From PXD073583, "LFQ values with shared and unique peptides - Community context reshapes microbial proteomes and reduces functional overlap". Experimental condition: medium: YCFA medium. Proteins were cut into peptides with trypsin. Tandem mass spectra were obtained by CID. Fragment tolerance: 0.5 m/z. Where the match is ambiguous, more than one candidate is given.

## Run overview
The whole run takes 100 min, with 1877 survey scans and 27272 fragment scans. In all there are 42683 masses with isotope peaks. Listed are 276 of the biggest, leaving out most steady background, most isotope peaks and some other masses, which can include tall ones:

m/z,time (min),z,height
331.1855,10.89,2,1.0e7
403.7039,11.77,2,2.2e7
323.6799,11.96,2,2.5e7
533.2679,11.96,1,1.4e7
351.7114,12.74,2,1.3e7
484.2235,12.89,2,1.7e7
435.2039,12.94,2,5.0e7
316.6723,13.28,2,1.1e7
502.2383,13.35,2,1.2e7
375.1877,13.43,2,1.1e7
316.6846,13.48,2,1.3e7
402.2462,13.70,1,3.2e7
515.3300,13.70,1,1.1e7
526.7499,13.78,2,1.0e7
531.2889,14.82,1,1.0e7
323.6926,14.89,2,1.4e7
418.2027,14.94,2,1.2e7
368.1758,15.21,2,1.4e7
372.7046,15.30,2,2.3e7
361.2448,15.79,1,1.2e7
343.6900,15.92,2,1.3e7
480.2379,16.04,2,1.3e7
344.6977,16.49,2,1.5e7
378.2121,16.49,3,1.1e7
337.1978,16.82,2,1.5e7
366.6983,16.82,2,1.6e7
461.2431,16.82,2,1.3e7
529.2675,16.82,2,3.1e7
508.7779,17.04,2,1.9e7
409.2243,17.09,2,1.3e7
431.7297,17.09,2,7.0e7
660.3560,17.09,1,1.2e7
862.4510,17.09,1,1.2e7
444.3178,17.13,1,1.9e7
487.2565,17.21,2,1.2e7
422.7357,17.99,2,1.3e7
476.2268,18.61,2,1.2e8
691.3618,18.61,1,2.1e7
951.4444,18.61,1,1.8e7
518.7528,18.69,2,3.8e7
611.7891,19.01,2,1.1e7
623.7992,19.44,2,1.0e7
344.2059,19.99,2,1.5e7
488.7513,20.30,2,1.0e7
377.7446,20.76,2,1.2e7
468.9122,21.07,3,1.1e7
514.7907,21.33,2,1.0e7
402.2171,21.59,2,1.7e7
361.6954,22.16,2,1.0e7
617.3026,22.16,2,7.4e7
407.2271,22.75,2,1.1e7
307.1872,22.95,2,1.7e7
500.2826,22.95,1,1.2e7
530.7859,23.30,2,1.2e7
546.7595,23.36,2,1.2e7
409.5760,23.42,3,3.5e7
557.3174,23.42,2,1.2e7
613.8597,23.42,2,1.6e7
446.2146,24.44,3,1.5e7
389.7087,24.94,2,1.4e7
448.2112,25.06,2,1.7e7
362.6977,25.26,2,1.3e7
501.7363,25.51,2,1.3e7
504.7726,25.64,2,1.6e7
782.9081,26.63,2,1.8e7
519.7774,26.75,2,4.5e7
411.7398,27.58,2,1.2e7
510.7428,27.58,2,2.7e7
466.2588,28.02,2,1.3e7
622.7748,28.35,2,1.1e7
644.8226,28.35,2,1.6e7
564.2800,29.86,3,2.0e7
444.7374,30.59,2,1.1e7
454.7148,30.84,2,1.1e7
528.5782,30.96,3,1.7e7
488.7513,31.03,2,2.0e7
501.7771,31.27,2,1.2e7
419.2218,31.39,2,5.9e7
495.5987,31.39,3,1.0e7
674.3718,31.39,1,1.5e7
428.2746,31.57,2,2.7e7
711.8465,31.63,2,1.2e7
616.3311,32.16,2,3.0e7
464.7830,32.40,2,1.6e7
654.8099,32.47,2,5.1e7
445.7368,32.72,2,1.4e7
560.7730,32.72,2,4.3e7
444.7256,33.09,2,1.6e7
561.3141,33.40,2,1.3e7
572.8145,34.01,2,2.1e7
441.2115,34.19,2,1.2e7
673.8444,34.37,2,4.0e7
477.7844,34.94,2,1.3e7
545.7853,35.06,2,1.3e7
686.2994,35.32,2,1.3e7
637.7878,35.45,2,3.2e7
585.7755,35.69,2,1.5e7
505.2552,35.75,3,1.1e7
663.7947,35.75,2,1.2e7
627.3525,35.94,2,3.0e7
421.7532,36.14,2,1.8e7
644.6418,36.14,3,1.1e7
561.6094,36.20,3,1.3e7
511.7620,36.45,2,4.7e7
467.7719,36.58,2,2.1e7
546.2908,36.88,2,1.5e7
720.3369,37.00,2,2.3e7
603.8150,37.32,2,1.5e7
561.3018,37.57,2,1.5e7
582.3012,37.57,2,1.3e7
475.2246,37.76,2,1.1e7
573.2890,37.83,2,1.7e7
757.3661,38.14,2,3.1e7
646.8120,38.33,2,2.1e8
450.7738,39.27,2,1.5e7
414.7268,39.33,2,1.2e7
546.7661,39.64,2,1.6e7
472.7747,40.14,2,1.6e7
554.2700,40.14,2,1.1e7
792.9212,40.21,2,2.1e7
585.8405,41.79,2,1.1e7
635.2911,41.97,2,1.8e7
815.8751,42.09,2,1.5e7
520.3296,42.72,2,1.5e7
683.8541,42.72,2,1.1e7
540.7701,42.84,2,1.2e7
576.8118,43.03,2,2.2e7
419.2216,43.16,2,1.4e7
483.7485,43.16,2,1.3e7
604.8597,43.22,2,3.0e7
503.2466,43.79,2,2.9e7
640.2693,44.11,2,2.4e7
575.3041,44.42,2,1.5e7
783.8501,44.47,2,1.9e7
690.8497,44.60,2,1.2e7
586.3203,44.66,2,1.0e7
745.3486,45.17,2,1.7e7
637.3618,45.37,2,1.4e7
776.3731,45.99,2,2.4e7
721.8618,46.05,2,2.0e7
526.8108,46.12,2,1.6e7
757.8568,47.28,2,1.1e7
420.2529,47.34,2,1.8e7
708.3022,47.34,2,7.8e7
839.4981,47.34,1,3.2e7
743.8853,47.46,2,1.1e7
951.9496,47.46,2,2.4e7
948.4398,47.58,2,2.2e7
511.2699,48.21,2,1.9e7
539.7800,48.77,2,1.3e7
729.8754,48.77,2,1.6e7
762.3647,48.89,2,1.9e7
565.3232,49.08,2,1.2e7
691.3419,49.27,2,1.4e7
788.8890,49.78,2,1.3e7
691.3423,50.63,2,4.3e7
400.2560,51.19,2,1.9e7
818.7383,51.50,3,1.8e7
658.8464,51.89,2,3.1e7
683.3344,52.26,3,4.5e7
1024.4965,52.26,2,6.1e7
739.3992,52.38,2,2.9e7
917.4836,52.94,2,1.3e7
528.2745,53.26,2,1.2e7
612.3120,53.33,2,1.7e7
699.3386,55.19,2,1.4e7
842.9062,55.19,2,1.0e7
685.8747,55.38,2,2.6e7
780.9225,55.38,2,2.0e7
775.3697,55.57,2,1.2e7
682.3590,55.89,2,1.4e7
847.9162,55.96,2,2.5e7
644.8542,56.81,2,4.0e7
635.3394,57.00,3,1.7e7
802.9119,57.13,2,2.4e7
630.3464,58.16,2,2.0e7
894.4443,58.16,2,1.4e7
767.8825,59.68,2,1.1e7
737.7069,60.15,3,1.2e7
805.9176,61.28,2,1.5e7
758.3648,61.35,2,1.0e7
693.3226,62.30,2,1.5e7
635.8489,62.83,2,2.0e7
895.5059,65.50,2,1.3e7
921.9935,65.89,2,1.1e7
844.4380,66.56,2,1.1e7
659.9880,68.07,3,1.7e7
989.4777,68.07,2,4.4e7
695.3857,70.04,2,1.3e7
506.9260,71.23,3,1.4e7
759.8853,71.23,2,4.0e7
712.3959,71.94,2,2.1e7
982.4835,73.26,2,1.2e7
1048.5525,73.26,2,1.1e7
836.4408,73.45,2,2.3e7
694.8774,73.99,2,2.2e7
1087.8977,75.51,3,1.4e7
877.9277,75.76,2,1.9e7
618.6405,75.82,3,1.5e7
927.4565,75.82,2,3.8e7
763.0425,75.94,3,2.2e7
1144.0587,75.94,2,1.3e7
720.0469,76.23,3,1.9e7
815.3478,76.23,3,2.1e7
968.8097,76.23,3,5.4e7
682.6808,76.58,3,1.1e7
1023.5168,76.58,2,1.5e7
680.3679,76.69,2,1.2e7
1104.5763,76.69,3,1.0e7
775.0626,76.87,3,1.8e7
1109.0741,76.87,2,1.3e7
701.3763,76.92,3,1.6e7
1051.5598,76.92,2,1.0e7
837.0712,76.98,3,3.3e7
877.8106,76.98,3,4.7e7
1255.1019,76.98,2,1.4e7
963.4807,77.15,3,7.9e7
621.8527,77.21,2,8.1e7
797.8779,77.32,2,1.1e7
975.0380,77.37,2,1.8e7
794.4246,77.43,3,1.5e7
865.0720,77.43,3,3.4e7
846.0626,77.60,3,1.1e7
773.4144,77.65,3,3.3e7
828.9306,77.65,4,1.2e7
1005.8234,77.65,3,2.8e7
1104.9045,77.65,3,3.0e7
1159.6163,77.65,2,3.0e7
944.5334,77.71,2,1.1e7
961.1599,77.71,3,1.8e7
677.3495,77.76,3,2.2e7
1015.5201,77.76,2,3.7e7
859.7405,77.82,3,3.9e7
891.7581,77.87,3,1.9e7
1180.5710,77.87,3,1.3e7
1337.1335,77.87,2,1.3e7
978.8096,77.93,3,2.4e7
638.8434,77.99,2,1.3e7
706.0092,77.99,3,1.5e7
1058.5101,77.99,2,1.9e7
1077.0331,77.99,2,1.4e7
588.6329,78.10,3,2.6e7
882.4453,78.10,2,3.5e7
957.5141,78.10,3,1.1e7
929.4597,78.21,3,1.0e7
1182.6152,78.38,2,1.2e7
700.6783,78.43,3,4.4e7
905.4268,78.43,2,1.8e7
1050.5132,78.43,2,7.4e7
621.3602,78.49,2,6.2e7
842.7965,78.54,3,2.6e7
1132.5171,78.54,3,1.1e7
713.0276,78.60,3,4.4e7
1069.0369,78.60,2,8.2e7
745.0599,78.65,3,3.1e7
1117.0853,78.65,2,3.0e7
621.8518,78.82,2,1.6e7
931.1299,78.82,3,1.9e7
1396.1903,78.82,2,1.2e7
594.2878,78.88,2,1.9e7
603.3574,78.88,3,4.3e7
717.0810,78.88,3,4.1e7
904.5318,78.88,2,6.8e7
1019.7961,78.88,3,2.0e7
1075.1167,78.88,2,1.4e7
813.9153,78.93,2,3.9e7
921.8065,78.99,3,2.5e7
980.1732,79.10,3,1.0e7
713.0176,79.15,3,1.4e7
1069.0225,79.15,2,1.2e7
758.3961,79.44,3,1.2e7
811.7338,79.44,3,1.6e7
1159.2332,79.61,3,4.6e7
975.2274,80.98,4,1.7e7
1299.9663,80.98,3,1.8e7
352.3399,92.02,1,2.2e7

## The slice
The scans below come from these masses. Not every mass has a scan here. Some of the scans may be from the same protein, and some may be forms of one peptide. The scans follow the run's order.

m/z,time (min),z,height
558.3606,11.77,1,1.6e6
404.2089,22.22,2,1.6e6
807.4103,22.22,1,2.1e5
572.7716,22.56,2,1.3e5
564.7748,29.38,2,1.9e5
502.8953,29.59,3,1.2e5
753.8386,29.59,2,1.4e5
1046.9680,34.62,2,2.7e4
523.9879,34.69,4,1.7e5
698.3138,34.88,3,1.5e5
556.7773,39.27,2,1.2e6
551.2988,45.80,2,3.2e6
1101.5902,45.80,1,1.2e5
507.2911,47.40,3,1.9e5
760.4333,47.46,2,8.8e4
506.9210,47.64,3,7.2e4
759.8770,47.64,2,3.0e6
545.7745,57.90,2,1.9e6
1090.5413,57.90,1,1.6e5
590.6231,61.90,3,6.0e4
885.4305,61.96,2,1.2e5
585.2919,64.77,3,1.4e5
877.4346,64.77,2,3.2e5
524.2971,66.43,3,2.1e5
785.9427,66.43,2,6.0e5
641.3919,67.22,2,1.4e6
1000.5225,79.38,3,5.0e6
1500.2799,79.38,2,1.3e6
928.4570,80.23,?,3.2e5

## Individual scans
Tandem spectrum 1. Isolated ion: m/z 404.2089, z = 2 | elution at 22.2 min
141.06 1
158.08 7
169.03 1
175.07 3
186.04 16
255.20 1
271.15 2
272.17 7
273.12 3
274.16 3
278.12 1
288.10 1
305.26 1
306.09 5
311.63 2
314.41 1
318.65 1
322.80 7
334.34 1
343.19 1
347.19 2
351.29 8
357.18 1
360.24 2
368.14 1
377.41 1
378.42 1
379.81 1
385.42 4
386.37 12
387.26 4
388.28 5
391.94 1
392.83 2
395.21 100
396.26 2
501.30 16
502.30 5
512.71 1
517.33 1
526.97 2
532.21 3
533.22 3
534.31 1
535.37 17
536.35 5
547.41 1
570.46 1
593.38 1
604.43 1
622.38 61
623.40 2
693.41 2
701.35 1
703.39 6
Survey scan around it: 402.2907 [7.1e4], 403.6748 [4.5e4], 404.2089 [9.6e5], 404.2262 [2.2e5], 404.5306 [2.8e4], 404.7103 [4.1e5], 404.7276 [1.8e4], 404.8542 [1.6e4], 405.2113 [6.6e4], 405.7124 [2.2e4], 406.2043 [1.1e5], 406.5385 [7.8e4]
Fragment assignments: 175.07 (y1 +R), 274.16 (y2 +V), 388.28 (y3 +N), 535.37 (y4 +F), 622.38 (y5 +S), 347.19 (y6++ +A), 186.04 (b2 +NA), 273.12 (b3 +S), 395.21 (p-H2O++), 536.35 (y4 isotope), 623.40 (y5 isotope)
Top hit: NASFNVR (prob. 99%)

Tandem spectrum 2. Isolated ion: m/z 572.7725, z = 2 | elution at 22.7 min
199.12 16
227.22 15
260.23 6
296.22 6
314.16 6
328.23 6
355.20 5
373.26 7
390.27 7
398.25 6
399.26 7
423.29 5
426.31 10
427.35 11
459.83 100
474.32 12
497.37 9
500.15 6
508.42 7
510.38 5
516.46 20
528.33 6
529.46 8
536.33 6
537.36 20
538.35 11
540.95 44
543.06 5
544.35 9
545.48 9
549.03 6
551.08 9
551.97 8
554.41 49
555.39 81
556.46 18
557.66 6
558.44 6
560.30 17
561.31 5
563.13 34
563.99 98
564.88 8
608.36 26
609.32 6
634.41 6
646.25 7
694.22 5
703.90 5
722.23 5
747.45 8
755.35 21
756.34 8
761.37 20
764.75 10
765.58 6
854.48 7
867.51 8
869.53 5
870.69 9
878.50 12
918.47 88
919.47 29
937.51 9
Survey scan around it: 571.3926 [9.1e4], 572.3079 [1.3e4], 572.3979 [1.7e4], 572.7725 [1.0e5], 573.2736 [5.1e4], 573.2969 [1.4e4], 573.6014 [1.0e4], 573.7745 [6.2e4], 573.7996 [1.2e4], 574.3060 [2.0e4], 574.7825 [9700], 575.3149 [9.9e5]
Fragment assignments: 423.29 (y3 +EM(+15.99)K), 608.36 (y5 +GQ), 755.35 (y6 +M(+15.99)), 918.47 (y7 +Y), 459.83 (y7++), 516.46 (y8++ +I), 227.22 (b2 +II), 390.27 (b3 +Y), 537.36 (b4 +M(+15.99)), 199.12 (a2), 563.99 (p-H2O++), 609.32 (y5 isotope), 756.34 (y6 isotope), 919.47 (y7 isotope)
Top hit: IIYM(+15.99)GQEM(+15.99)K (prob. 99%)

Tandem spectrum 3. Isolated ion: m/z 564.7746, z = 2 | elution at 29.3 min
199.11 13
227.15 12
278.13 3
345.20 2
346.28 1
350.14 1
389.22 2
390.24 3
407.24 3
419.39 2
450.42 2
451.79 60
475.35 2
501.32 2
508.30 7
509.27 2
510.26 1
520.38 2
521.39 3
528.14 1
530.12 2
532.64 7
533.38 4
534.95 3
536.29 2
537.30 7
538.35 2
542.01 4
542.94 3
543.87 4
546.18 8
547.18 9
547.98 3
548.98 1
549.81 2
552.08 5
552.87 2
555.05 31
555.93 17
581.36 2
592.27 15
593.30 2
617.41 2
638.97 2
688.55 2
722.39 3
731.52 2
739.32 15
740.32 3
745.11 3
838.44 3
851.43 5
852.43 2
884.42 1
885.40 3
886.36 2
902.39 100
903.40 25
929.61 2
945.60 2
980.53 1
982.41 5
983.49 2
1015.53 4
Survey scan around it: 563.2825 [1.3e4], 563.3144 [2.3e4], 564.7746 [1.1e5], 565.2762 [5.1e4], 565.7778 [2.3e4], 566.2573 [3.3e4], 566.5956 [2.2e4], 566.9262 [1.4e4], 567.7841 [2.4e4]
Relative to scan 2, this peptide measures about 16.00 Da lighter. Recurring here: that scan's b2, b3 and b4. Shifted by that mass, divided by the ion's charge: scan 2's y3 to 407.24, y5 to 592.27, y6 to 739.32, y7 to 902.39, y7++ to 451.79.
Fragment assignments: 278.13 (y2 +MK), 407.24 (y3 +E), 592.27 (y5 +GQ), 739.32 (y6 +M(+15.99)), 902.39 (y7 +Y), 451.79 (y7++), 1015.53 (y8 +I), 508.30 (y8++), 227.15 (b2 +II), 390.24 (b3 +Y), 537.30 (b4 +M(+15.99)), 722.39 (b6 +GQ), 851.43 (b7 +E), 982.41 (b8 +M), 389.22 (y3-H2O), 885.40 (y7-NH3), 199.11 (a2), 538.35 (b4 isotope), 593.30 (y5 isotope), 740.32 (y6 isotope), 852.43 (b7 isotope), 886.36 (y7-NH3 isotope), 903.40 (y7 isotope), 983.49 (b8 isotope)
Top hit: IIYM(+15.99)GQEMK (prob. 99%)

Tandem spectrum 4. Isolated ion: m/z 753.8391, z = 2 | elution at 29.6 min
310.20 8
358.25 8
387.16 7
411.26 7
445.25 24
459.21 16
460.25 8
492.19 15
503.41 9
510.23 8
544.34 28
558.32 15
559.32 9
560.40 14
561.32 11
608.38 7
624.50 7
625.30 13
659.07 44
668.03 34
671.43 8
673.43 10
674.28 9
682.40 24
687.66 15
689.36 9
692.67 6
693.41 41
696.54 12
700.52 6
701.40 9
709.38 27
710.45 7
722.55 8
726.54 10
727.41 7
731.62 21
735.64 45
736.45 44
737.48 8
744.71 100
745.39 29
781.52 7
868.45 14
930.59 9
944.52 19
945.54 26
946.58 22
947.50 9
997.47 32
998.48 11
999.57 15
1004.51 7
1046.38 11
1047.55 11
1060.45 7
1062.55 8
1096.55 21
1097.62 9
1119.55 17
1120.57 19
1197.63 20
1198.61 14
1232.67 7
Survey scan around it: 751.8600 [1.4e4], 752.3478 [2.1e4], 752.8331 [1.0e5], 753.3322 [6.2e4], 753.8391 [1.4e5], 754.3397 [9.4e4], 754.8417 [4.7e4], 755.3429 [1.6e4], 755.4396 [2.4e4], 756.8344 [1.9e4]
Fragment assignments: 503.41 (y5), 781.52 (y7 +YD), 868.45 (y8 +S), 997.47 (y9 +E), 1096.55 (y10 +V), 1197.63 (y11 +T), 668.03 (y12++ +H), 696.54 (y13++ +G), 310.20 (b3 +DGH), 411.26 (b4 +T), 510.23 (b5 +V), 1004.51 (b9), 1232.67 (b11 +VE), 387.16 (y4-NH3), 659.07 (y12-H2O++), 492.19 (b5-H2O), 744.71 (p-H2O++), 998.48 (y9 isotope), 1097.62 (y10 isotope), 1198.61 (y11 isotope)
Top hit: DGHTVESYDVEAGK (prob. 99%)

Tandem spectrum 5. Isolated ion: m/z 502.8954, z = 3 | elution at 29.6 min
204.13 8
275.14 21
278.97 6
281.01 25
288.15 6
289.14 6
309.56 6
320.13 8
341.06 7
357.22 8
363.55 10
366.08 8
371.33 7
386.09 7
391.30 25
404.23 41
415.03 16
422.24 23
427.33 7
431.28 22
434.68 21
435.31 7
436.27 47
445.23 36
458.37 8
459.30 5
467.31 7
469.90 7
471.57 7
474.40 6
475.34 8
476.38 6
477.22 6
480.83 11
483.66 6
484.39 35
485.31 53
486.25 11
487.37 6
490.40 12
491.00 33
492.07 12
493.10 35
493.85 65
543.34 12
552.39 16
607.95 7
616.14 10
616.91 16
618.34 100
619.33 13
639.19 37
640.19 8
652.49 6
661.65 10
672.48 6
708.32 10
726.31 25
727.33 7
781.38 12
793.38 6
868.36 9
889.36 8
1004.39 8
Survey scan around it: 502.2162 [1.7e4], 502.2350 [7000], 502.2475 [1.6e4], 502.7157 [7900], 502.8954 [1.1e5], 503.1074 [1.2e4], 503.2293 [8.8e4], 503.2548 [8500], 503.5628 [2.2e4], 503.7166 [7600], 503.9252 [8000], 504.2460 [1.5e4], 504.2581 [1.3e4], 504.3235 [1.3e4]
The same neutral mass as scan 4, at another charge and at about the same time. The peaks in common include that scan's b9, y7 and y8.
Fragment assignments: 204.13 (y2 +GK), 275.14 (y3 +A), 404.23 (y4 +E), 618.34 (y6 +DV), 781.38 (y7 +Y), 391.30 (y7++), 868.36 (y8 +S), 434.68 (y8++), 639.19 (b6), 320.13 (b6++), 726.31 (b7 +S), 363.55 (b7++), 889.36 (b8 +Y), 445.23 (b8++), 1004.39 (b9 +D), 552.39 (b10++ +V), 616.91 (b11++ +E), 652.49 (b12++ +A), 485.31 (y5-H2O), 490.40 (y9-H2O++), 708.32 (b7-H2O), 436.27 (b8-H2O++), 493.85 (b9-H2O++), 543.34 (b10-H2O++), 619.33 (y6 isotope), 640.19 (b6 isotope), 727.33 (b7 isotope)
Top hit: DGHTVESYDVEAGK (prob. 99%)

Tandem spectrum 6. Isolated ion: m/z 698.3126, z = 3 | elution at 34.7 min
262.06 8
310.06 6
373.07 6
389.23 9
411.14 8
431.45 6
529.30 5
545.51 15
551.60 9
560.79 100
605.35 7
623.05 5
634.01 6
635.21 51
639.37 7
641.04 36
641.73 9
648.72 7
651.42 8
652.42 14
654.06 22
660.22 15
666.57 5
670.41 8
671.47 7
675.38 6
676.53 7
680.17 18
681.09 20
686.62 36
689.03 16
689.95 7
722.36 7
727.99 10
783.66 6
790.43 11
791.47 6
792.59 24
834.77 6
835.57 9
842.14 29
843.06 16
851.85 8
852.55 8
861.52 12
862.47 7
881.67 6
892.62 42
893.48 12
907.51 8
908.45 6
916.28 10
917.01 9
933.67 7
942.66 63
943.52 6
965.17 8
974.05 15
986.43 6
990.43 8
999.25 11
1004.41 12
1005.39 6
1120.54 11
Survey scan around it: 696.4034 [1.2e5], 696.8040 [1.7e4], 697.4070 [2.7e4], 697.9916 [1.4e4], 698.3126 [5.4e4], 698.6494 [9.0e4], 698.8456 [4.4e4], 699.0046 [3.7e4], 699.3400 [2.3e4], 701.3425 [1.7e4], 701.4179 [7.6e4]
Relative to scan 5, this peptide measures about 586.25 Da heavier. The peaks in common include scan 5's b6, b9 and b12++. Shifted by that mass, divided by the ion's charge: scan 5's y2 to 790.43 (y7 here), y3 to 861.52 (y8 here), y4 to 990.43 (y9 here), y8++ to 727.99 (y13++ here).
Fragment assignments: 262.06 (y2 +DK), 605.35 (y5 +VDE), 790.43 (y7 +GK), 861.52 (y8 +A), 431.45 (y8++), 990.43 (y9 +E), 545.51 (y10++ +V), 727.99 (y13++ +SYD), 792.59 (y14++ +E), 842.14 (y15++ +V), 892.62 (y16++ +T), 641.04 (y17+++ +H), 660.22 (y18+++ +G), 310.06 (b3 +DGH), 411.14 (b4 +T), 639.37 (b6 +VE), 1004.41 (b9 +SYD), 652.42 (b12++ +VEA), 681.09 (b13++ +G), 851.85 (b16++ +KVD), 916.28 (b17++ +E), 974.05 (b18++ +D), 635.21 (y17-H2O+++), 986.43 (b9-H2O), 907.51 (b17-H2O++), 965.17 (b18-H2O++), 791.47 (y7 isotope), 862.47 (y8 isotope), 1005.39 (b9 isotope)
Top hit: DGHTVESYDVEAGKVDEDK (prob. 99%)

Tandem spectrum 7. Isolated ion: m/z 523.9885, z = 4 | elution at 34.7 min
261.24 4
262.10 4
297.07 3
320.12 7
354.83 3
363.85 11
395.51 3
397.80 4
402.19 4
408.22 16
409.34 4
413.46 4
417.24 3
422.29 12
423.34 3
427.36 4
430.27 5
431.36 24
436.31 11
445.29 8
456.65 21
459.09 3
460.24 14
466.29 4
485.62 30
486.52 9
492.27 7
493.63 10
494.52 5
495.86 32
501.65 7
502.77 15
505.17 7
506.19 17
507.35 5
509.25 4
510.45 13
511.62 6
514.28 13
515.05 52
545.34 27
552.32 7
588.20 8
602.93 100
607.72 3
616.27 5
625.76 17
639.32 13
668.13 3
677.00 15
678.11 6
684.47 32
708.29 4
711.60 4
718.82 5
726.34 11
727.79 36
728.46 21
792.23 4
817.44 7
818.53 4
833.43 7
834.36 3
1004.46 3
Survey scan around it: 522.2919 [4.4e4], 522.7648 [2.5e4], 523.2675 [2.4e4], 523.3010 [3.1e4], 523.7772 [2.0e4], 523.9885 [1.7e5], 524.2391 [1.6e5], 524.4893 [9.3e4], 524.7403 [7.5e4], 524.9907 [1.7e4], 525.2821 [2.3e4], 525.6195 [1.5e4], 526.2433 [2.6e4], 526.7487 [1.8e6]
The same neutral mass as scan 6, in a different charge state and at about the same time. The peaks in common include that scan's b6, b9, y8++, y10++ and y13++.
Fragment assignments: 506.19 (y4), 431.36 (y8++), 495.86 (y9++ +E), 545.34 (y10++ +V), 602.93 (y11++ +D), 684.47 (y12++ +Y), 456.65 (y12+++), 727.79 (y13++ +S), 485.62 (y13+++), 510.45 (b5), 639.32 (b6 +E), 726.34 (b7 +S), 1004.46 (b9 +YD), 502.77 (b9++), 552.32 (b10++ +V), 492.27 (b5-H2O), 708.29 (b7-H2O), 493.63 (b9-H2O++), 363.85 (b7++ or y10+++), 507.35 (y4 isotope), 511.62 (b5 isotope)
Top hit: DGHTVESYDVEAGKVDEDK (prob. 99%)

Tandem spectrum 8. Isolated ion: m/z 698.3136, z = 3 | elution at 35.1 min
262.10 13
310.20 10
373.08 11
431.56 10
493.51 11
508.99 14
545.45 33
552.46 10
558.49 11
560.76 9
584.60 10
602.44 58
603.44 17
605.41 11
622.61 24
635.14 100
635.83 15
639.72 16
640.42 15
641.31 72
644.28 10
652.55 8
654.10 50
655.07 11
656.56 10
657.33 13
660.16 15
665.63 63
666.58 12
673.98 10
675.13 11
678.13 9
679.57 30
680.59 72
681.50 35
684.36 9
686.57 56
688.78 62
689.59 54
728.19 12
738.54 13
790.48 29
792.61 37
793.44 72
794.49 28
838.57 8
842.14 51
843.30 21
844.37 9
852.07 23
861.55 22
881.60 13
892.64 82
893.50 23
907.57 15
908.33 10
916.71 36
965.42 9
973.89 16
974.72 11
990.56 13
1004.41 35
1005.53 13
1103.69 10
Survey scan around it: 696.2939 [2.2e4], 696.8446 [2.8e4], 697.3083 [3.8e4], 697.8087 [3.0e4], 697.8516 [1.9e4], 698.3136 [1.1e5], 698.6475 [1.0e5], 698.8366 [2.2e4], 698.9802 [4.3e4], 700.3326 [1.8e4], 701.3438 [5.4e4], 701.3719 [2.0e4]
The same precursor as scan 6 and at about the same time. The peaks in common include scan 6's y8++, y9, y10++, y13++, y14++, y15++, y16++ and y17+++.
Fragment assignments: 262.10 (y2 +DK), 605.41 (y5 +VDE), 790.48 (y7 +GK), 861.55 (y8 +A), 431.56 (y8++), 990.56 (y9 +E), 545.45 (y10++ +V), 684.36 (y12++ +YD), 728.19 (y13++ +S), 792.61 (y14++ +E), 842.14 (y15++ +V), 892.64 (y16++ +T), 641.31 (y17+++ +H), 310.20 (b3 +DGH), 1004.41 (b9), 1103.69 (b10 +V), 552.46 (b10++), 652.55 (b12++ +EA), 852.07 (b16++), 916.71 (b17++ +E), 973.89 (b18++ +D), 907.57 (b17-H2O++), 1005.53 (b9 isotope)
Top hit: DGHTVESYDVEAGKVDEDK (prob. 99%)

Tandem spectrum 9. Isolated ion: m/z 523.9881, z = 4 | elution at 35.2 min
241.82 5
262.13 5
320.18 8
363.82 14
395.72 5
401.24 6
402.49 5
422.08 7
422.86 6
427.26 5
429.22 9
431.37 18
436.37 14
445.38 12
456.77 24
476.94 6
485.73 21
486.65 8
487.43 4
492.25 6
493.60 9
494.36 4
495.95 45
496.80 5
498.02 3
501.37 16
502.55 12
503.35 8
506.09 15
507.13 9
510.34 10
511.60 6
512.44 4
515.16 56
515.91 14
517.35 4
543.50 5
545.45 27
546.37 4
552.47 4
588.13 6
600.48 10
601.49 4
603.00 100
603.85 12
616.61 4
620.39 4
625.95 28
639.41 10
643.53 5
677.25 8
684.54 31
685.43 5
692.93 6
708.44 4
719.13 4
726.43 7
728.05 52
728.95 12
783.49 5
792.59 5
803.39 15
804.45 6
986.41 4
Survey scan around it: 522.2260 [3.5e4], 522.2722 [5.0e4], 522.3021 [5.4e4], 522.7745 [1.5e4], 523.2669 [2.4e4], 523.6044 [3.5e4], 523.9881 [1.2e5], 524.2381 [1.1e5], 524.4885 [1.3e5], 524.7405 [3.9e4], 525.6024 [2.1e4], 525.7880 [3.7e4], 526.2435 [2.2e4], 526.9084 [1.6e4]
The same precursor as scan 7 and at about the same time. The peaks in common include scan 7's y8++, y9++, y10++, y11++, y12++, y12+++, y13++ and y13+++.
Fragment assignments: 262.13 (y2 +DK), 506.09 (y4 +DE), 431.37 (y8++), 495.95 (y9++ +E), 545.45 (y10++ +V), 603.00 (y11++ +D), 684.54 (y12++ +Y), 456.77 (y12+++), 728.05 (y13++ +S), 485.73 (y13+++), 792.59 (y14++ +E), 510.34 (b5), 639.41 (b6 +E), 726.43 (b7 +S), 363.82 (b7++), 445.38 (b8++ +Y), 552.47 (b10++ +DV), 708.44 (b7-H2O)
Top hit: DGHTVESYDVEAGKVDEDK (prob. 99%)

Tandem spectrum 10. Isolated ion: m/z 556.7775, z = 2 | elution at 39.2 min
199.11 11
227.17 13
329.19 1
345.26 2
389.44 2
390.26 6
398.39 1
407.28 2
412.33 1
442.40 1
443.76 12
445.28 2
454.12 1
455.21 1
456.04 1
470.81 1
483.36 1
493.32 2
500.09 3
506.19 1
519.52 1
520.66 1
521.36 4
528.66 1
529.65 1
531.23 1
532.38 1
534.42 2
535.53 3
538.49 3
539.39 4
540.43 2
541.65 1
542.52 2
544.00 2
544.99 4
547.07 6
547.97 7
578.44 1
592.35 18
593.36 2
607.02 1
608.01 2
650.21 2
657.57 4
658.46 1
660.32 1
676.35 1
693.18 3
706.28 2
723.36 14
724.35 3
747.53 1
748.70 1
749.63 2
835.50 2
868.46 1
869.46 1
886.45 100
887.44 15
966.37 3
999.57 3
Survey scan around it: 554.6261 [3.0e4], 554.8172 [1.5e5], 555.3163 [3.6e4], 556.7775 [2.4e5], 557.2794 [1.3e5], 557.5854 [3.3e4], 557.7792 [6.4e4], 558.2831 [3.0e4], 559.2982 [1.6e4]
Compared with scan 3, this peptide measures about 15.99 Da lighter. Recurring here: that scan's b2 and y5. Moved by the same mass: scan 3's b4 to 521.36, b7 to 835.50, b8 to 966.37, y6 to 723.36, y7 to 886.45.
Fragment assignments: 592.35 (y5), 723.36 (y6 +M), 886.45 (y7 +Y), 443.76 (y7++), 999.57 (y8 +I), 227.17 (b2 +II), 521.36 (b4 +YM), 835.50 (b7 +GQE), 966.37 (b8 +M), 199.11 (a2), 547.97 (p-H2O++), 593.36 (y5 isotope), 724.35 (y6 isotope), 887.44 (y7 isotope)
Top hit: IIYMGQEMK (prob. 99%)

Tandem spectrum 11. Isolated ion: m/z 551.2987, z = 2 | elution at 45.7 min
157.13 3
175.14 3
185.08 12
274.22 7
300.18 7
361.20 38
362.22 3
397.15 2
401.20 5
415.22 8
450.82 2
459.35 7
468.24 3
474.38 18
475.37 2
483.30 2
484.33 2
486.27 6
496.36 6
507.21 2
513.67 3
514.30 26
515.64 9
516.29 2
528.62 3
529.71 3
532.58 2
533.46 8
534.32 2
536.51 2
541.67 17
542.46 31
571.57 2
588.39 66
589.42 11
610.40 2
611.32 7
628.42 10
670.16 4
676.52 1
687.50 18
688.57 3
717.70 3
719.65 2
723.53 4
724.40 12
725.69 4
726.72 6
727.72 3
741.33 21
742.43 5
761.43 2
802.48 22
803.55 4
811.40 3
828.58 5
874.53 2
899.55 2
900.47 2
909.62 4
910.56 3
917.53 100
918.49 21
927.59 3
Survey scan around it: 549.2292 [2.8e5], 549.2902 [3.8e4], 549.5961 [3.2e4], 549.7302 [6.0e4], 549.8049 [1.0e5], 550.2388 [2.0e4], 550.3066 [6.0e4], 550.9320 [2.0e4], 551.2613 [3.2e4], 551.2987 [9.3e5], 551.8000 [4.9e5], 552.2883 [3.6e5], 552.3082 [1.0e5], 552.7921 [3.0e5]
Fragment assignments: 175.14 (y1 +R), 274.22 (y2 +V), 361.20 (y3 +S), 474.38 (y4 +L), 588.39 (y5 +N), 687.50 (y6 +V), 802.48 (y7 +D), 917.53 (y8 +D), 459.35 (y8++), 185.08 (b2 +AL), 300.18 (b3 +D), 415.22 (b4 +D), 514.30 (b5 +V), 628.42 (b6 +N), 741.33 (b7 +L), 828.58 (b8 +S), 927.59 (b9 +V), 900.47 (y8-NH3), 496.36 (b5-H2O), 611.32 (b6-NH3), 723.53 (b7-H2O), 724.40 (b7-NH3), 811.40 (b8-NH3), 909.62 (b9-H2O), 486.27 (a5), 542.46 (p-H2O++), 362.22 (y3 isotope), 475.37 (y4 isotope), 589.42 (y5 isotope), 688.57 (y6 isotope), 742.43 (b7 isotope), 803.55 (y7 isotope), 918.49 (y8 isotope)
Top hit: ALDDVNLSVR (prob. 99%)

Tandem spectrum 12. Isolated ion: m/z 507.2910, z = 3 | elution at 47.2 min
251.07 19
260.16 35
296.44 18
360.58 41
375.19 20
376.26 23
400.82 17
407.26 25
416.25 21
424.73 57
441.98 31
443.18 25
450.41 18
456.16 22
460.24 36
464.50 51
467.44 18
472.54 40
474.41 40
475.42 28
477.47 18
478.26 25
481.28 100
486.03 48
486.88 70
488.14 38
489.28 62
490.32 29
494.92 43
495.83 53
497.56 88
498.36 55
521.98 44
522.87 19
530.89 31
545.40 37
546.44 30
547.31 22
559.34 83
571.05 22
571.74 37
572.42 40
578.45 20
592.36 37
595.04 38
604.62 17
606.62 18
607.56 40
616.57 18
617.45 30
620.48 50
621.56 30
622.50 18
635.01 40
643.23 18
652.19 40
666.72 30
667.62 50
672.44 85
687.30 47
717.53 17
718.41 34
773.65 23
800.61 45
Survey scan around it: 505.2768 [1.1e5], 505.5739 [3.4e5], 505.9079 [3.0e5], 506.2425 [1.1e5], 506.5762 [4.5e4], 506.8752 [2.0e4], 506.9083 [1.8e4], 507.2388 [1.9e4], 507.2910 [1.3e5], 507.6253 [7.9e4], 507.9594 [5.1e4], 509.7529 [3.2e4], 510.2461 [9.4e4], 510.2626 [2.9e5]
Fragment assignments: 460.24 (y4), 559.34 (y5 +V), 672.44 (y6 +L), 800.61 (y7 +Q), 400.82 (y7++), 251.07 (b2 +HL), 407.26 (b4 +GV), 592.36 (b6 +GQ), 424.73 (b8++ +QQ), 481.28 (b9++ +L), 530.89 (b10++ +V), 652.19 (b12++ +EI), 687.30 (b13++ +A)
Top hit: HLGVGQQQLVEIAK (prob. 99%)

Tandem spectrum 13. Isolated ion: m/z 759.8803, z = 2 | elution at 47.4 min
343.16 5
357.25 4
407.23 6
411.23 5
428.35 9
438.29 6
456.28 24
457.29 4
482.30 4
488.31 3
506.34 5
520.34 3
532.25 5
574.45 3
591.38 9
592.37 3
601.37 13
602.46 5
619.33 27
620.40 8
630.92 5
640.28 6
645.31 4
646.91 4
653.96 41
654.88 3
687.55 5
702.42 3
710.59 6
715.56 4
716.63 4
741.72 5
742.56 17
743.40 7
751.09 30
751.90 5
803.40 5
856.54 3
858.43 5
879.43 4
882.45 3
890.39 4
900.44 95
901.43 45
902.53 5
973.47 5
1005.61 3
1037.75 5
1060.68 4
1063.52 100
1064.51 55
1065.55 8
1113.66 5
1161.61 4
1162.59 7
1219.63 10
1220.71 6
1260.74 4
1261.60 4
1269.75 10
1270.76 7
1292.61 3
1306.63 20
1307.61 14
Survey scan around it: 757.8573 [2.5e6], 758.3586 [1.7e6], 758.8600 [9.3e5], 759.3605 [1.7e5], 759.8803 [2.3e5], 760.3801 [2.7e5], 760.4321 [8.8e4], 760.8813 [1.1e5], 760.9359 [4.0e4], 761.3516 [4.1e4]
Fragment assignments: 482.30 (y4), 640.28 (y6 +GT), 803.40 (y7 +Y), 900.44 (y8 +P), 1063.52 (y9 +Y), 532.25 (y9++), 1162.59 (y10 +V), 1219.63 (y11 +G), 1306.63 (y12 +S), 653.96 (y12++), 357.25 (b4), 456.28 (b5 +V), 619.33 (b6 +Y), 879.43 (b8 +PY), 882.45 (y8-H2O), 438.29 (b5-H2O), 601.37 (b6-H2O), 428.35 (a5), 591.38 (a6), 751.09 (p-H2O++), 457.29 (b5 isotope), 602.46 (b6-H2O isotope), 620.40 (b6 isotope), 901.43 (y8 isotope), 1064.51 (y9 isotope), 1220.71 (y11 isotope), 1307.61 (y12 isotope)
Top hit: VLSGVYPYGTYDGK (prob. 99%)

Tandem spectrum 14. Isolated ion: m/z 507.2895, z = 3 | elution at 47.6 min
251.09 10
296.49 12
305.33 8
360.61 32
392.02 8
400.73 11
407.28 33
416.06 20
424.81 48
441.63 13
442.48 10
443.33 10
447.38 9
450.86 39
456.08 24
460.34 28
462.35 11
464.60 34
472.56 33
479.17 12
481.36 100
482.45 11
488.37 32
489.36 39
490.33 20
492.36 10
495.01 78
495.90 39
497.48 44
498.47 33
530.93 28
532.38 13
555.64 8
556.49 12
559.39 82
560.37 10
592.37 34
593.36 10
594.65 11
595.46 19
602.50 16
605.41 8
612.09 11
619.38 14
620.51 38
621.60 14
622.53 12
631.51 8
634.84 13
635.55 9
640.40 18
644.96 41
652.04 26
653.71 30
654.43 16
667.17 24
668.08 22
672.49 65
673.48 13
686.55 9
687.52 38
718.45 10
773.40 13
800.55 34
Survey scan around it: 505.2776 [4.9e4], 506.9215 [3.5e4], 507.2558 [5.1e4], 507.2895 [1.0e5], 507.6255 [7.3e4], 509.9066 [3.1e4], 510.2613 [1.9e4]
Same precursor as scan 12 and at about the same time. Shared peaks include that scan's b10++, b12++, b13++, y4, y5, y6, y7 and y7++.
Fragment assignments: 460.34 (y4), 559.39 (y5 +V), 672.49 (y6 +L), 800.55 (y7 +Q), 400.73 (y7++), 635.55 (y12++), 407.28 (b4), 592.37 (b6 +GQ), 360.61 (b7++ +Q), 424.81 (b8++ +Q), 481.36 (b9++ +L), 530.93 (b10++ +V), 595.46 (b11++ +E), 652.04 (b12++ +I), 687.52 (b13++ +A), 654.43 (y6-H2O), 560.37 (y5 isotope), 593.36 (b6 isotope), 673.48 (y6 isotope)
Top hit: HLGVGQQQLVEIAK (prob. 99%)

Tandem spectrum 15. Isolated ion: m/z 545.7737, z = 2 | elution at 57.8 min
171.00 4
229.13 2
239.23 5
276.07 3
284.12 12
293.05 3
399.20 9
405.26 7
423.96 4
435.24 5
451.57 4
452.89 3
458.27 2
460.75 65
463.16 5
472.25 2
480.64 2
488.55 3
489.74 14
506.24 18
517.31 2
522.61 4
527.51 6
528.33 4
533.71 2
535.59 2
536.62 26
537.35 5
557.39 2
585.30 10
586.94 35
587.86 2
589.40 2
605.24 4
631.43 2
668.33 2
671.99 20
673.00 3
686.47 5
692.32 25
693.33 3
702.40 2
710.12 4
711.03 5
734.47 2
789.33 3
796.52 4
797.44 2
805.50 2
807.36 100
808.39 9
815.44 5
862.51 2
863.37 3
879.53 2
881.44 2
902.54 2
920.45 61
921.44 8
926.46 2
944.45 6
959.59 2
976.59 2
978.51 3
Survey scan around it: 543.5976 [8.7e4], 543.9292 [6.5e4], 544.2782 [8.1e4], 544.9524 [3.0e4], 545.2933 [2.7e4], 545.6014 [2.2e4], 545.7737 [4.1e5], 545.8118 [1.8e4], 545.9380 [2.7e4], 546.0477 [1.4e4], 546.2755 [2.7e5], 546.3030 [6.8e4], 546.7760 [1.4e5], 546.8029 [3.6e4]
Fragment assignments: 276.07 (y2 +EK), 405.26 (y3 +E), 506.24 (y4 +T), 692.32 (y5 +W), 807.36 (y6 +D), 920.45 (y7 +I), 460.75 (y7++), 171.00 (b2 +GL), 284.12 (b3 +I), 399.20 (b4 +D), 585.30 (b5 +W), 686.47 (b6 +T), 815.44 (b7 +E), 944.45 (b8 +E), 789.33 (y6-H2O), 668.33 (b6-H2O), 926.46 (b8-H2O), 536.62 (p-H2O++), 693.33 (y5 isotope), 808.39 (y6 isotope), 921.44 (y7 isotope)
Top hit: GLIDWTEEK (prob. 99%)

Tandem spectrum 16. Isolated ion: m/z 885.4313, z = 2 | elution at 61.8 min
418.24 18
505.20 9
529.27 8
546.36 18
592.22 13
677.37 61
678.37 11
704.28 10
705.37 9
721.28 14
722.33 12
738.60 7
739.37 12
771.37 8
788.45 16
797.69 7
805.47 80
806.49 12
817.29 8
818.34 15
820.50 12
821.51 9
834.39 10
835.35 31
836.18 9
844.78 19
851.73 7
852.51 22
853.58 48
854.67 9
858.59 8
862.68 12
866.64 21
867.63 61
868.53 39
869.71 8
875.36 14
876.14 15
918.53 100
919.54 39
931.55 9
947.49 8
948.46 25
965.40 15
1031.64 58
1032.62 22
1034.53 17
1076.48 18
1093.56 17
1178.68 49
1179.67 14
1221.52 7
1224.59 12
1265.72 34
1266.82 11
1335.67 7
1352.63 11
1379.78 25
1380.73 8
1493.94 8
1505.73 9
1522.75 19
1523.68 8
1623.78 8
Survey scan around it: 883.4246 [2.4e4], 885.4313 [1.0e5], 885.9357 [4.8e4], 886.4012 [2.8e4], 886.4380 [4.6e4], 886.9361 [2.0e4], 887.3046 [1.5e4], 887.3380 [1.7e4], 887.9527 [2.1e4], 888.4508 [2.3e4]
Fragment assignments: 418.24 (y4), 546.36 (y5 +Q), 677.37 (y6 +M), 805.47 (y7 +Q), 918.53 (y8 +L), 1031.64 (y9 +I), 1178.68 (y10 +F), 1265.72 (y11 +S), 1379.78 (y12 +N), 1493.94 (y13 +N), 505.20 (b4), 592.22 (b5 +S), 739.37 (b6 +F), 852.51 (b7 +I), 965.40 (b8 +L), 1093.56 (b9 +Q), 1224.59 (b10 +M), 1352.63 (b11 +Q), 1522.75 (b13 +GI), 1623.78 (b14 +T), 529.27 (y5-NH3), 788.45 (y7-NH3), 738.60 (y13-H2O++), 721.28 (b6-H2O), 834.39 (b7-H2O), 835.35 (b7-NH3), 947.49 (b8-H2O), 948.46 (b8-NH3), 1076.48 (b9-NH3), 1335.67 (b11-NH3), 1505.73 (b13-NH3), 678.37 (y6 isotope), 806.49 (y7 isotope), 836.18 (b7-NH3 isotope), 919.54 (y8 isotope), 1032.62 (y9 isotope), 1179.67 (y10 isotope), 1266.82 (y11 isotope), 1380.73 (y12 isotope), 1523.68 (b13 isotope)
Top hit: M(+15.99)ENNSFILQMQGITK (prob. 99%)

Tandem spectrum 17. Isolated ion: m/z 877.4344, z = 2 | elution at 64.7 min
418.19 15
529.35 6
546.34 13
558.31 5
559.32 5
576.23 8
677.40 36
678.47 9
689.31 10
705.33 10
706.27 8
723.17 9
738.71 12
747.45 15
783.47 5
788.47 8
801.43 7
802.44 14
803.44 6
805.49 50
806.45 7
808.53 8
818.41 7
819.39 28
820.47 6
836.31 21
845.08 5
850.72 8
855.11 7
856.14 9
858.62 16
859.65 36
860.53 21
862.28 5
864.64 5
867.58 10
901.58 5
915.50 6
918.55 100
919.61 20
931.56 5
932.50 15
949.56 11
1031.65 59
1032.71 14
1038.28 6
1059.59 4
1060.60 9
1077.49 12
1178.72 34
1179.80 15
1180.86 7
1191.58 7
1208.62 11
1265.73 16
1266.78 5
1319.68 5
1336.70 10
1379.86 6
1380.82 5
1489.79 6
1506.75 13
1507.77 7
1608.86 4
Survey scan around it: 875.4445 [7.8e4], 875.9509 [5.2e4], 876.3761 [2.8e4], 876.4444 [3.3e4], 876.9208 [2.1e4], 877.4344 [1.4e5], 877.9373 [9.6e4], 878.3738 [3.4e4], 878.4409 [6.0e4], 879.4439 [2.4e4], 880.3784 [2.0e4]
Against scan 16, this peptide measures about 15.99 Da lighter. Shared peaks include that scan's y5, y6, y7, y8, y9, y10, y11 and y12. Shifted by that mass: that scan's b5 to 576.23, b6 to 723.17, b7 to 836.31, b8 to 949.56, b9 to 1077.49.
Fragment assignments: 418.19 (y4), 546.34 (y5 +Q), 677.40 (y6 +M), 805.49 (y7 +Q), 918.55 (y8 +L), 1031.65 (y9 +I), 1178.72 (y10 +F), 1265.73 (y11 +S), 1379.86 (y12 +N), 747.45 (y13++ +N), 576.23 (b5), 723.17 (b6 +F), 836.31 (b7 +I), 949.56 (b8 +L), 1077.49 (b9 +Q), 1208.62 (b10 +M), 1336.70 (b11 +Q), 1506.75 (b13 +GI), 529.35 (y5-NH3), 788.47 (y7-NH3), 901.58 (y8-NH3), 558.31 (b5-H2O), 559.32 (b5-NH3), 705.33 (b6-H2O), 818.41 (b7-H2O), 819.39 (b7-NH3), 931.56 (b8-H2O), 932.50 (b8-NH3), 1059.59 (b9-H2O), 1060.60 (b9-NH3), 1191.58 (b10-NH3), 1319.68 (b11-NH3), 1489.79 (b13-NH3), 678.47 (y6 isotope), 806.45 (y7 isotope), 820.47 (b7-NH3 isotope), 919.61 (y8 isotope), 1032.71 (y9 isotope), 1179.80 (y10 isotope), 1266.78 (y11 isotope), 1380.82 (y12 isotope), 1507.77 (b13 isotope)
Top hit: MENNSFILQMQGITK (prob. 99%)

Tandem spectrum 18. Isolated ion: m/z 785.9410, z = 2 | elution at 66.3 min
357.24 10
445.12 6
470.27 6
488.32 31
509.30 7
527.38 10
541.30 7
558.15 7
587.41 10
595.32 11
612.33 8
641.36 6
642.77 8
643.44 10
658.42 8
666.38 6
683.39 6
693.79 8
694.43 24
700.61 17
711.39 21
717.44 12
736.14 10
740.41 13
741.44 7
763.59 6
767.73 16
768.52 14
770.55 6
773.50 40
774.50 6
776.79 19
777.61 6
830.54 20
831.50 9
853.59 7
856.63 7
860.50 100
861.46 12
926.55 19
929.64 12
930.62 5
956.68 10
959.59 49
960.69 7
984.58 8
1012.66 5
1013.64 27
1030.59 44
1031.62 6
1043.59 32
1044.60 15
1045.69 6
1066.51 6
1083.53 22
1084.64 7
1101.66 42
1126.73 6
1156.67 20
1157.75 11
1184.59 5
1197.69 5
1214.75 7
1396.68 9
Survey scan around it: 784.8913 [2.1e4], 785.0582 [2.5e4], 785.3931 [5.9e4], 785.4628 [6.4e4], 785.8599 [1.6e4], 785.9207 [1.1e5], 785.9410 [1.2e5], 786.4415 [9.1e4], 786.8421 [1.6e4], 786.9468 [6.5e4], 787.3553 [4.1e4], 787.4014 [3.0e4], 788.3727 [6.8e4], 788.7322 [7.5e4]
Fragment assignments: 488.32 (y4), 587.41 (y5 +V), 658.42 (y6 +A), 773.50 (y7 +D), 860.50 (y8 +S), 959.59 (y9 +V), 1030.59 (y10 +A), 1101.66 (y11 +A), 1214.75 (y12 +I), 357.24 (b3 +LNE), 541.30 (b5 +IA), 612.33 (b6 +A), 711.39 (b7 +V), 984.58 (b10 +SDA), 1083.53 (b11 +V), 1184.59 (b12 +T), 1396.68 (b14 +VI), 641.36 (y6-NH3), 1012.66 (y10-H2O), 1013.64 (y10-NH3), 1197.69 (y12-NH3), 595.32 (b6-NH3), 694.43 (b7-NH3), 1066.51 (b11-NH3), 683.39 (a7), 1156.67 (a12), 776.79 (p-H2O++), 774.50 (y7 isotope), 861.46 (y8 isotope), 960.69 (y9 isotope), 1031.62 (y10 isotope)
Top hit: LNEIAAVSDAVTVIR (prob. 99%)

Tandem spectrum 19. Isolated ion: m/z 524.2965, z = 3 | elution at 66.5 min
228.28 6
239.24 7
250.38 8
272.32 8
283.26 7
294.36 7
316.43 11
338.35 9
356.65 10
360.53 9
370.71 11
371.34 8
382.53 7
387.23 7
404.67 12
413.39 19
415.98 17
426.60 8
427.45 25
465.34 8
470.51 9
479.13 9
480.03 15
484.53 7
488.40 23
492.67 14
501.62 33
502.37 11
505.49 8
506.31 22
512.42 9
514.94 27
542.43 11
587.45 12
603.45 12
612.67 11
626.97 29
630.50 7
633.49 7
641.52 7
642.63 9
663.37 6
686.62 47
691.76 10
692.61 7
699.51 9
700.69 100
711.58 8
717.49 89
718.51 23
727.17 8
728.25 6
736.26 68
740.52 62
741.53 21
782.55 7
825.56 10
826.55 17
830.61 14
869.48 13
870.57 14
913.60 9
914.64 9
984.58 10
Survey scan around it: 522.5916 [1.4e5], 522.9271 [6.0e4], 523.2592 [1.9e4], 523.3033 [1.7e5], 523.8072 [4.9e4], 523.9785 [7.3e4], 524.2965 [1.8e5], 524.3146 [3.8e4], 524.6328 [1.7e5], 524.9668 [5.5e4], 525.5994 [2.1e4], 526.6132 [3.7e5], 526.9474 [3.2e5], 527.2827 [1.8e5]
Same neutral mass as scan 18, in a different charge state and at about the same time. Shared peaks include scan 18's b7, b10, y4 and y5.
Fragment assignments: 488.40 (y4), 587.45 (y5 +V), 294.36 (y5++), 228.28 (b2 +LN), 711.58 (b7), 913.60 (b9 +SD), 984.58 (b10 +A), 492.67 (b10++), 642.63 (b13++ +VTV), 641.52 (y6-NH3), 663.37 (y13-H2O++), 633.49 (b13-H2O++), 542.43 (b11++ or y11-H2O++)
Top hit: LNEIAAVSDAVTVIR (prob. 90%)

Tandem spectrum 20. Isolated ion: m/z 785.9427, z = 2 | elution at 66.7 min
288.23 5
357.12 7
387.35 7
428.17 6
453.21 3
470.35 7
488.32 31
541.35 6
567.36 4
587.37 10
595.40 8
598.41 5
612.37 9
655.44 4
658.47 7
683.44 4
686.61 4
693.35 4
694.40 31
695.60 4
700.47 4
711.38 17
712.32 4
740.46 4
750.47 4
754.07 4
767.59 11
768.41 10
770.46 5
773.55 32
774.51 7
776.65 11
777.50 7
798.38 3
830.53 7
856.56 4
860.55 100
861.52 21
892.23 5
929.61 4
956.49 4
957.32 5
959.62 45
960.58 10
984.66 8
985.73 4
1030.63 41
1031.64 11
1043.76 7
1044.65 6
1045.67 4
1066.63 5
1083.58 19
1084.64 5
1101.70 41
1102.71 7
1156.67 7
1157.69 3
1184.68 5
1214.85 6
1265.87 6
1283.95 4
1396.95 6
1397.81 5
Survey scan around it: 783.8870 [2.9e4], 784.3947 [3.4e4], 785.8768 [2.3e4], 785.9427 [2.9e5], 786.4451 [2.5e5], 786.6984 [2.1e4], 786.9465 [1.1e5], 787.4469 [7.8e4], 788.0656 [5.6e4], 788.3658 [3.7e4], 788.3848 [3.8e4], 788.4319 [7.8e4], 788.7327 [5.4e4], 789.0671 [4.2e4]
The same neutral mass as scan 19, in a different charge state and at about the same time. Shared peaks include scan 19's b7, b10, y4 and y5.
Fragment assignments: 288.23 (y2 +IR), 387.35 (y3 +V), 488.32 (y4 +T), 587.37 (y5 +V), 658.47 (y6 +A), 773.55 (y7 +D), 860.55 (y8 +S), 959.62 (y9 +V), 1030.63 (y10 +A), 1101.70 (y11 +A), 1214.85 (y12 +I), 357.12 (b3 +LNE), 541.35 (b5 +IA), 612.37 (b6 +A), 711.38 (b7 +V), 798.38 (b8 +S), 984.66 (b10 +DA), 1083.58 (b11 +V), 1184.68 (b12 +T), 1396.95 (b14 +VI), 453.21 (b4-NH3), 595.40 (b6-NH3), 693.35 (b7-H2O), 694.40 (b7-NH3), 1066.63 (b11-NH3), 683.44 (a7), 770.46 (a8), 1156.67 (a12), 776.65 (p-H2O++), 695.60 (b7-NH3 isotope), 712.32 (b7 isotope), 774.51 (y7 isotope), 861.52 (y8 isotope), 960.58 (y9 isotope), 985.73 (b10 isotope), 1031.64 (y10 isotope), 1102.71 (y11 isotope), 1397.81 (b14 isotope)
Top hit: LNEIAAVSDAVTVIR (prob. 99%)

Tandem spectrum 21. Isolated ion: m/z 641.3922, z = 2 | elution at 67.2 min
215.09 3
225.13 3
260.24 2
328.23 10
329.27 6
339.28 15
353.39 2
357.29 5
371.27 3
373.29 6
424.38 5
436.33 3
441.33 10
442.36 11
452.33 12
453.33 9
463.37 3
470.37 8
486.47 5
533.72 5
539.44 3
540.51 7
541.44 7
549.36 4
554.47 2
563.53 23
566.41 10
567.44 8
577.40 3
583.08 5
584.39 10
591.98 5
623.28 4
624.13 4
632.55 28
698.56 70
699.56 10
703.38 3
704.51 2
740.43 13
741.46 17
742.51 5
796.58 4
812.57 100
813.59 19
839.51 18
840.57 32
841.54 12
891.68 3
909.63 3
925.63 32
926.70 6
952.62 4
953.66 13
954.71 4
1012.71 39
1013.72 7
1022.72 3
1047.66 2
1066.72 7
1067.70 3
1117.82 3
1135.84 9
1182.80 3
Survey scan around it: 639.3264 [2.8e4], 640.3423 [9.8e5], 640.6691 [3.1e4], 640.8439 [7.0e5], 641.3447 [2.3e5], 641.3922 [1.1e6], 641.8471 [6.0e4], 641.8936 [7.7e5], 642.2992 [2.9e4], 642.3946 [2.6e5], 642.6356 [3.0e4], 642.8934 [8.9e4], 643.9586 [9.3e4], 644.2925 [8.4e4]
Fragment assignments: 260.24 (y2 +IK), 373.29 (y3 +L), 486.47 (y4 +I), 698.56 (y6 +PD), 812.57 (y7 +N), 925.63 (y8 +I), 463.37 (y8++), 1012.71 (y9 +S), 563.53 (y10++ +L), 1182.80 (y11 +G), 591.98 (y11++), 357.29 (b4), 470.37 (b5 +I), 584.39 (b6 +N), 796.58 (b8 +PD), 909.63 (b9 +I), 1022.72 (b10 +L), 1135.84 (b11 +I), 339.28 (b4-H2O), 452.33 (b5-H2O), 566.41 (b6-H2O), 891.68 (b9-H2O), 1117.82 (b11-H2O), 442.36 (a5), 632.55 (p-H2O++), 699.56 (y6 isotope), 813.59 (y7 isotope), 926.70 (y8 isotope), 1013.72 (y9 isotope)
Top hit: VGLSINPDILIK (prob. 99%)

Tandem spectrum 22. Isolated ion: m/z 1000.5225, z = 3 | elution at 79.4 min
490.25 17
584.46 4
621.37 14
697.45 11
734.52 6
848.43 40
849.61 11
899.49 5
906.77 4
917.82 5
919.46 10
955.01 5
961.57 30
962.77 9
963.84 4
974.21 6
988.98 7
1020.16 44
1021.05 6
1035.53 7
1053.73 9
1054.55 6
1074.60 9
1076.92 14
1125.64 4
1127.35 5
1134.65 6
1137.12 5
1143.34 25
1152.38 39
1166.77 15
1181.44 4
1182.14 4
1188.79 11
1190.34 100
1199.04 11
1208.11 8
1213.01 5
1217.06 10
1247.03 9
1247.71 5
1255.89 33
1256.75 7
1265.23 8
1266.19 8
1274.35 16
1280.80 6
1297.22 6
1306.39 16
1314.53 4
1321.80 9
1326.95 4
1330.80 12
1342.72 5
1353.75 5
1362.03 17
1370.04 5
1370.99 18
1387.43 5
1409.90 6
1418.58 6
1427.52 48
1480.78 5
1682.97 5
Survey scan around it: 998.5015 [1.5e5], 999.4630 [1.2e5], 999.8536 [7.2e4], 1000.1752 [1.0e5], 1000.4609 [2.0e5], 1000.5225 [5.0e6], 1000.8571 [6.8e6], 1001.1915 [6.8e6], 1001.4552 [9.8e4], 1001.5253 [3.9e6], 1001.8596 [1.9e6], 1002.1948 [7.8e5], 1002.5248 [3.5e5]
Fragment assignments: 490.25 (y4), 621.37 (y5 +M), 734.52 (y6 +L), 848.43 (y7 +N), 961.57 (y8 +L), 1074.60 (y9 +L), 1188.79 (y10 +N), 917.82 (y16++), 974.21 (y17++ +L), 1152.38 (y21++), 1217.06 (y22++ +E), 1274.35 (y23++ +D), 1330.80 (y24++ +L), 1387.43 (y25++ +I), 697.45 (b6), 1053.73 (b10), 1166.77 (b11 +L), 1280.80 (b12 +N), 1409.90 (b13 +E), 1480.78 (b14 +A), 1682.97 (b16 +DS), 906.77 (b17++ +E), 1020.16 (b19++ +NL), 1076.92 (b20++ +L), 1190.34 (b22++ +NL), 1255.89 (b23++ +M), 1306.39 (b24++ +T), 1370.99 (b25++ +E), 1427.52 (b26++ +L), 1143.34 (y21-H2O++), 1265.23 (y23-H2O++), 1321.80 (y24-H2O++), 1035.53 (b10-H2O), 1297.22 (b24-H2O++), 1362.03 (b25-H2O++), 849.61 (y7 isotope), 962.77 (y8 isotope), 1054.55 (b10 isotope)
Top hit: LLILDEPTSALNEADSENLLNLMTELK (prob. 99%)

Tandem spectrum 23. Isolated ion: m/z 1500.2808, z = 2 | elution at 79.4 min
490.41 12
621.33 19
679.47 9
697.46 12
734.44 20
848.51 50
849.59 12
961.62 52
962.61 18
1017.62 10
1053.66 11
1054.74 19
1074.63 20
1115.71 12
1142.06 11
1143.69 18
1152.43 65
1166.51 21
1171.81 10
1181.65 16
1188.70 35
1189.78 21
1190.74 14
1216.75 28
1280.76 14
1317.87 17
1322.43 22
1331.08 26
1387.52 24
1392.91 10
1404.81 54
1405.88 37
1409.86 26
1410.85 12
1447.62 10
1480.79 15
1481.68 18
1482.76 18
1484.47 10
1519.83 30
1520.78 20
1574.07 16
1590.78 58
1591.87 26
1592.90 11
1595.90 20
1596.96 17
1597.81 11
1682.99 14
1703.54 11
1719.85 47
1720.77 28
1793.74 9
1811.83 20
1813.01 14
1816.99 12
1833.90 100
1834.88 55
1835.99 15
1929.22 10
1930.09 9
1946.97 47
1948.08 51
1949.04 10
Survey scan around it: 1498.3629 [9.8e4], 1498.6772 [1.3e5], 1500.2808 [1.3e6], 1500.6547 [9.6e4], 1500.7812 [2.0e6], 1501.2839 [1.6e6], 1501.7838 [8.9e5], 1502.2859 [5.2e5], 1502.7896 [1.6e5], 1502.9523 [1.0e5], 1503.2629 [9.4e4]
Same neutral mass as scan 22, in a different charge state and at about the same time. Recurring here: scan 22's y5, y6, y7, y8, y9, y10, y21++ and y22++.
Fragment assignments: 490.41 (y4), 621.33 (y5 +M), 734.44 (y6 +L), 848.51 (y7 +N), 961.62 (y8 +L), 1074.63 (y9 +L), 1188.70 (y10 +N), 1317.87 (y11 +E), 1404.81 (y12 +S), 1519.83 (y13 +D), 1590.78 (y14 +A), 1719.85 (y15 +E), 1833.90 (y16 +N), 1946.97 (y17 +L), 1152.43 (y21++), 1216.75 (y22++ +E), 697.46 (b6), 1053.66 (b10), 1280.76 (b12 +LN), 1409.86 (b13 +E), 1480.79 (b14 +A), 1595.90 (b15 +D), 1682.99 (b16 +S), 1811.83 (b17 +E), 679.47 (b6-H2O), 849.59 (y7 isotope), 962.61 (y8 isotope), 1189.78 (y10 isotope), 1405.88 (y12 isotope), 1410.85 (b13 isotope), 1520.78 (y13 isotope), 1591.87 (y14 isotope), 1596.96 (b15 isotope), 1720.77 (y15 isotope), 1813.01 (b17 isotope), 1834.88 (y16 isotope), 1948.08 (y17 isotope)
Top hit: LLILDEPTSALNEADSENLLNLMTELK (prob. 99%)

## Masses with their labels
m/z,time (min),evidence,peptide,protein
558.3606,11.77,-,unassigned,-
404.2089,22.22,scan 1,NASFNVR,Putative multiple sugar transport system ATP-binding protein (A0A1M5WP58)
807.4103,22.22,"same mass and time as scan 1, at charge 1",NASFNVR,Putative multiple sugar transport system ATP-binding protein (A0A1M5WP58)
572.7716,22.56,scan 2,IIYM(+15.99)GQEM(+15.99)K,Putative multiple sugar transport system ATP-binding protein (A0A1M5WP58)
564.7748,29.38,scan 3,IIYM(+15.99)GQEMK,Putative multiple sugar transport system ATP-binding protein (A0A1M5WP58)
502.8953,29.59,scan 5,DGHTVESYDVEAGK,Putative multiple sugar transport system ATP-binding protein (A0A1M5WP58)
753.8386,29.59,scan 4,DGHTVESYDVEAGK,Putative multiple sugar transport system ATP-binding protein (A0A1M5WP58)
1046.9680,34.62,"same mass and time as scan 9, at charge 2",DGHTVESYDVEAGKVDEDK,Putative multiple sugar transport system ATP-binding protein (A0A1M5WP58)
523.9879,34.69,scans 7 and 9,DGHTVESYDVEAGKVDEDK,Putative multiple sugar transport system ATP-binding protein (A0A1M5WP58)
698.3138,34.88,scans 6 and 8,DGHTVESYDVEAGKVDEDK,Putative multiple sugar transport system ATP-binding protein (A0A1M5WP58)
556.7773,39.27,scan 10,IIYMGQEMK,Putative multiple sugar transport system ATP-binding protein (A0A1M5WP58)
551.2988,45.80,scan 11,ALDDVNLSVR,Putative multiple sugar transport system ATP-binding protein (A0A1M5WP58)
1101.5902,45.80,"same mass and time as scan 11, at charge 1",ALDDVNLSVR,Putative multiple sugar transport system ATP-binding protein (A0A1M5WP58)
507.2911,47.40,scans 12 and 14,HLGVGQQQLVEIAK,Putative multiple sugar transport system ATP-binding protein (A0A1M5WP58)
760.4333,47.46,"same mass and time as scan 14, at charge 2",HLGVGQQQLVEIAK,Putative multiple sugar transport system ATP-binding protein (A0A1M5WP58)
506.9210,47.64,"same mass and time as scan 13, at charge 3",VLSGVYPYGTYDGK,Putative multiple sugar transport system ATP-binding protein (A0A1M5WP58)
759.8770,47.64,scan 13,VLSGVYPYGTYDGK,Putative multiple sugar transport system ATP-binding protein (A0A1M5WP58)
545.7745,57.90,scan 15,GLIDWTEEK,Putative multiple sugar transport system ATP-binding protein (A0A1M5WP58)
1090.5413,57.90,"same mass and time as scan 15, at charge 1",GLIDWTEEK,Putative multiple sugar transport system ATP-binding protein (A0A1M5WP58)
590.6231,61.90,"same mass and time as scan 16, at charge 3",M(+15.99)ENNSFILQMQGITK,Putative multiple sugar transport system ATP-binding protein (A0A1M5WP58)
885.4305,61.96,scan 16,M(+15.99)ENNSFILQMQGITK,Putative multiple sugar transport system ATP-binding protein (A0A1M5WP58)
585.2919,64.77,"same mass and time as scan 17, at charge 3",MENNSFILQMQGITK,Putative multiple sugar transport system ATP-binding protein (A0A1M5WP58)
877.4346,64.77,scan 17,MENNSFILQMQGITK,Putative multiple sugar transport system ATP-binding protein (A0A1M5WP58)
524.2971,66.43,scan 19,LNEIAAVSDAVTVIR,Putative multiple sugar transport system ATP-binding protein (A0A1M5WP58)
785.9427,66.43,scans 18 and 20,LNEIAAVSDAVTVIR,Putative multiple sugar transport system ATP-binding protein (A0A1M5WP58)
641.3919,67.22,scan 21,VGLSINPDILIK,Putative multiple sugar transport system ATP-binding protein (A0A1M5WP58)
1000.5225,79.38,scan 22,LLILDEPTSALNEADSENLLNLMTELK,Putative multiple sugar transport system ATP-binding protein (A0A1M5WP58)
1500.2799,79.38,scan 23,LLILDEPTSALNEADSENLLNLMTELK,Putative multiple sugar transport system ATP-binding protein (A0A1M5WP58)
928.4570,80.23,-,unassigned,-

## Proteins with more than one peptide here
- Scans 1, 2, 3, 4, 5, 6, 7, 8, 9, 10, 11, 12, 13, 14, 15, 16, 17, 18, 19, 20, 21, 22 and 23: 12 peptides of Putative multiple sugar transport system ATP-binding protein (SAMN02745229_01099, A0A1M5WP58, Butyrivibrio fibrisolvens). These scans cover residues 1-15, 22-31, 52-74, 115-123, 133-158, 166-192, 205-238 and 284-290 of its 511 residues.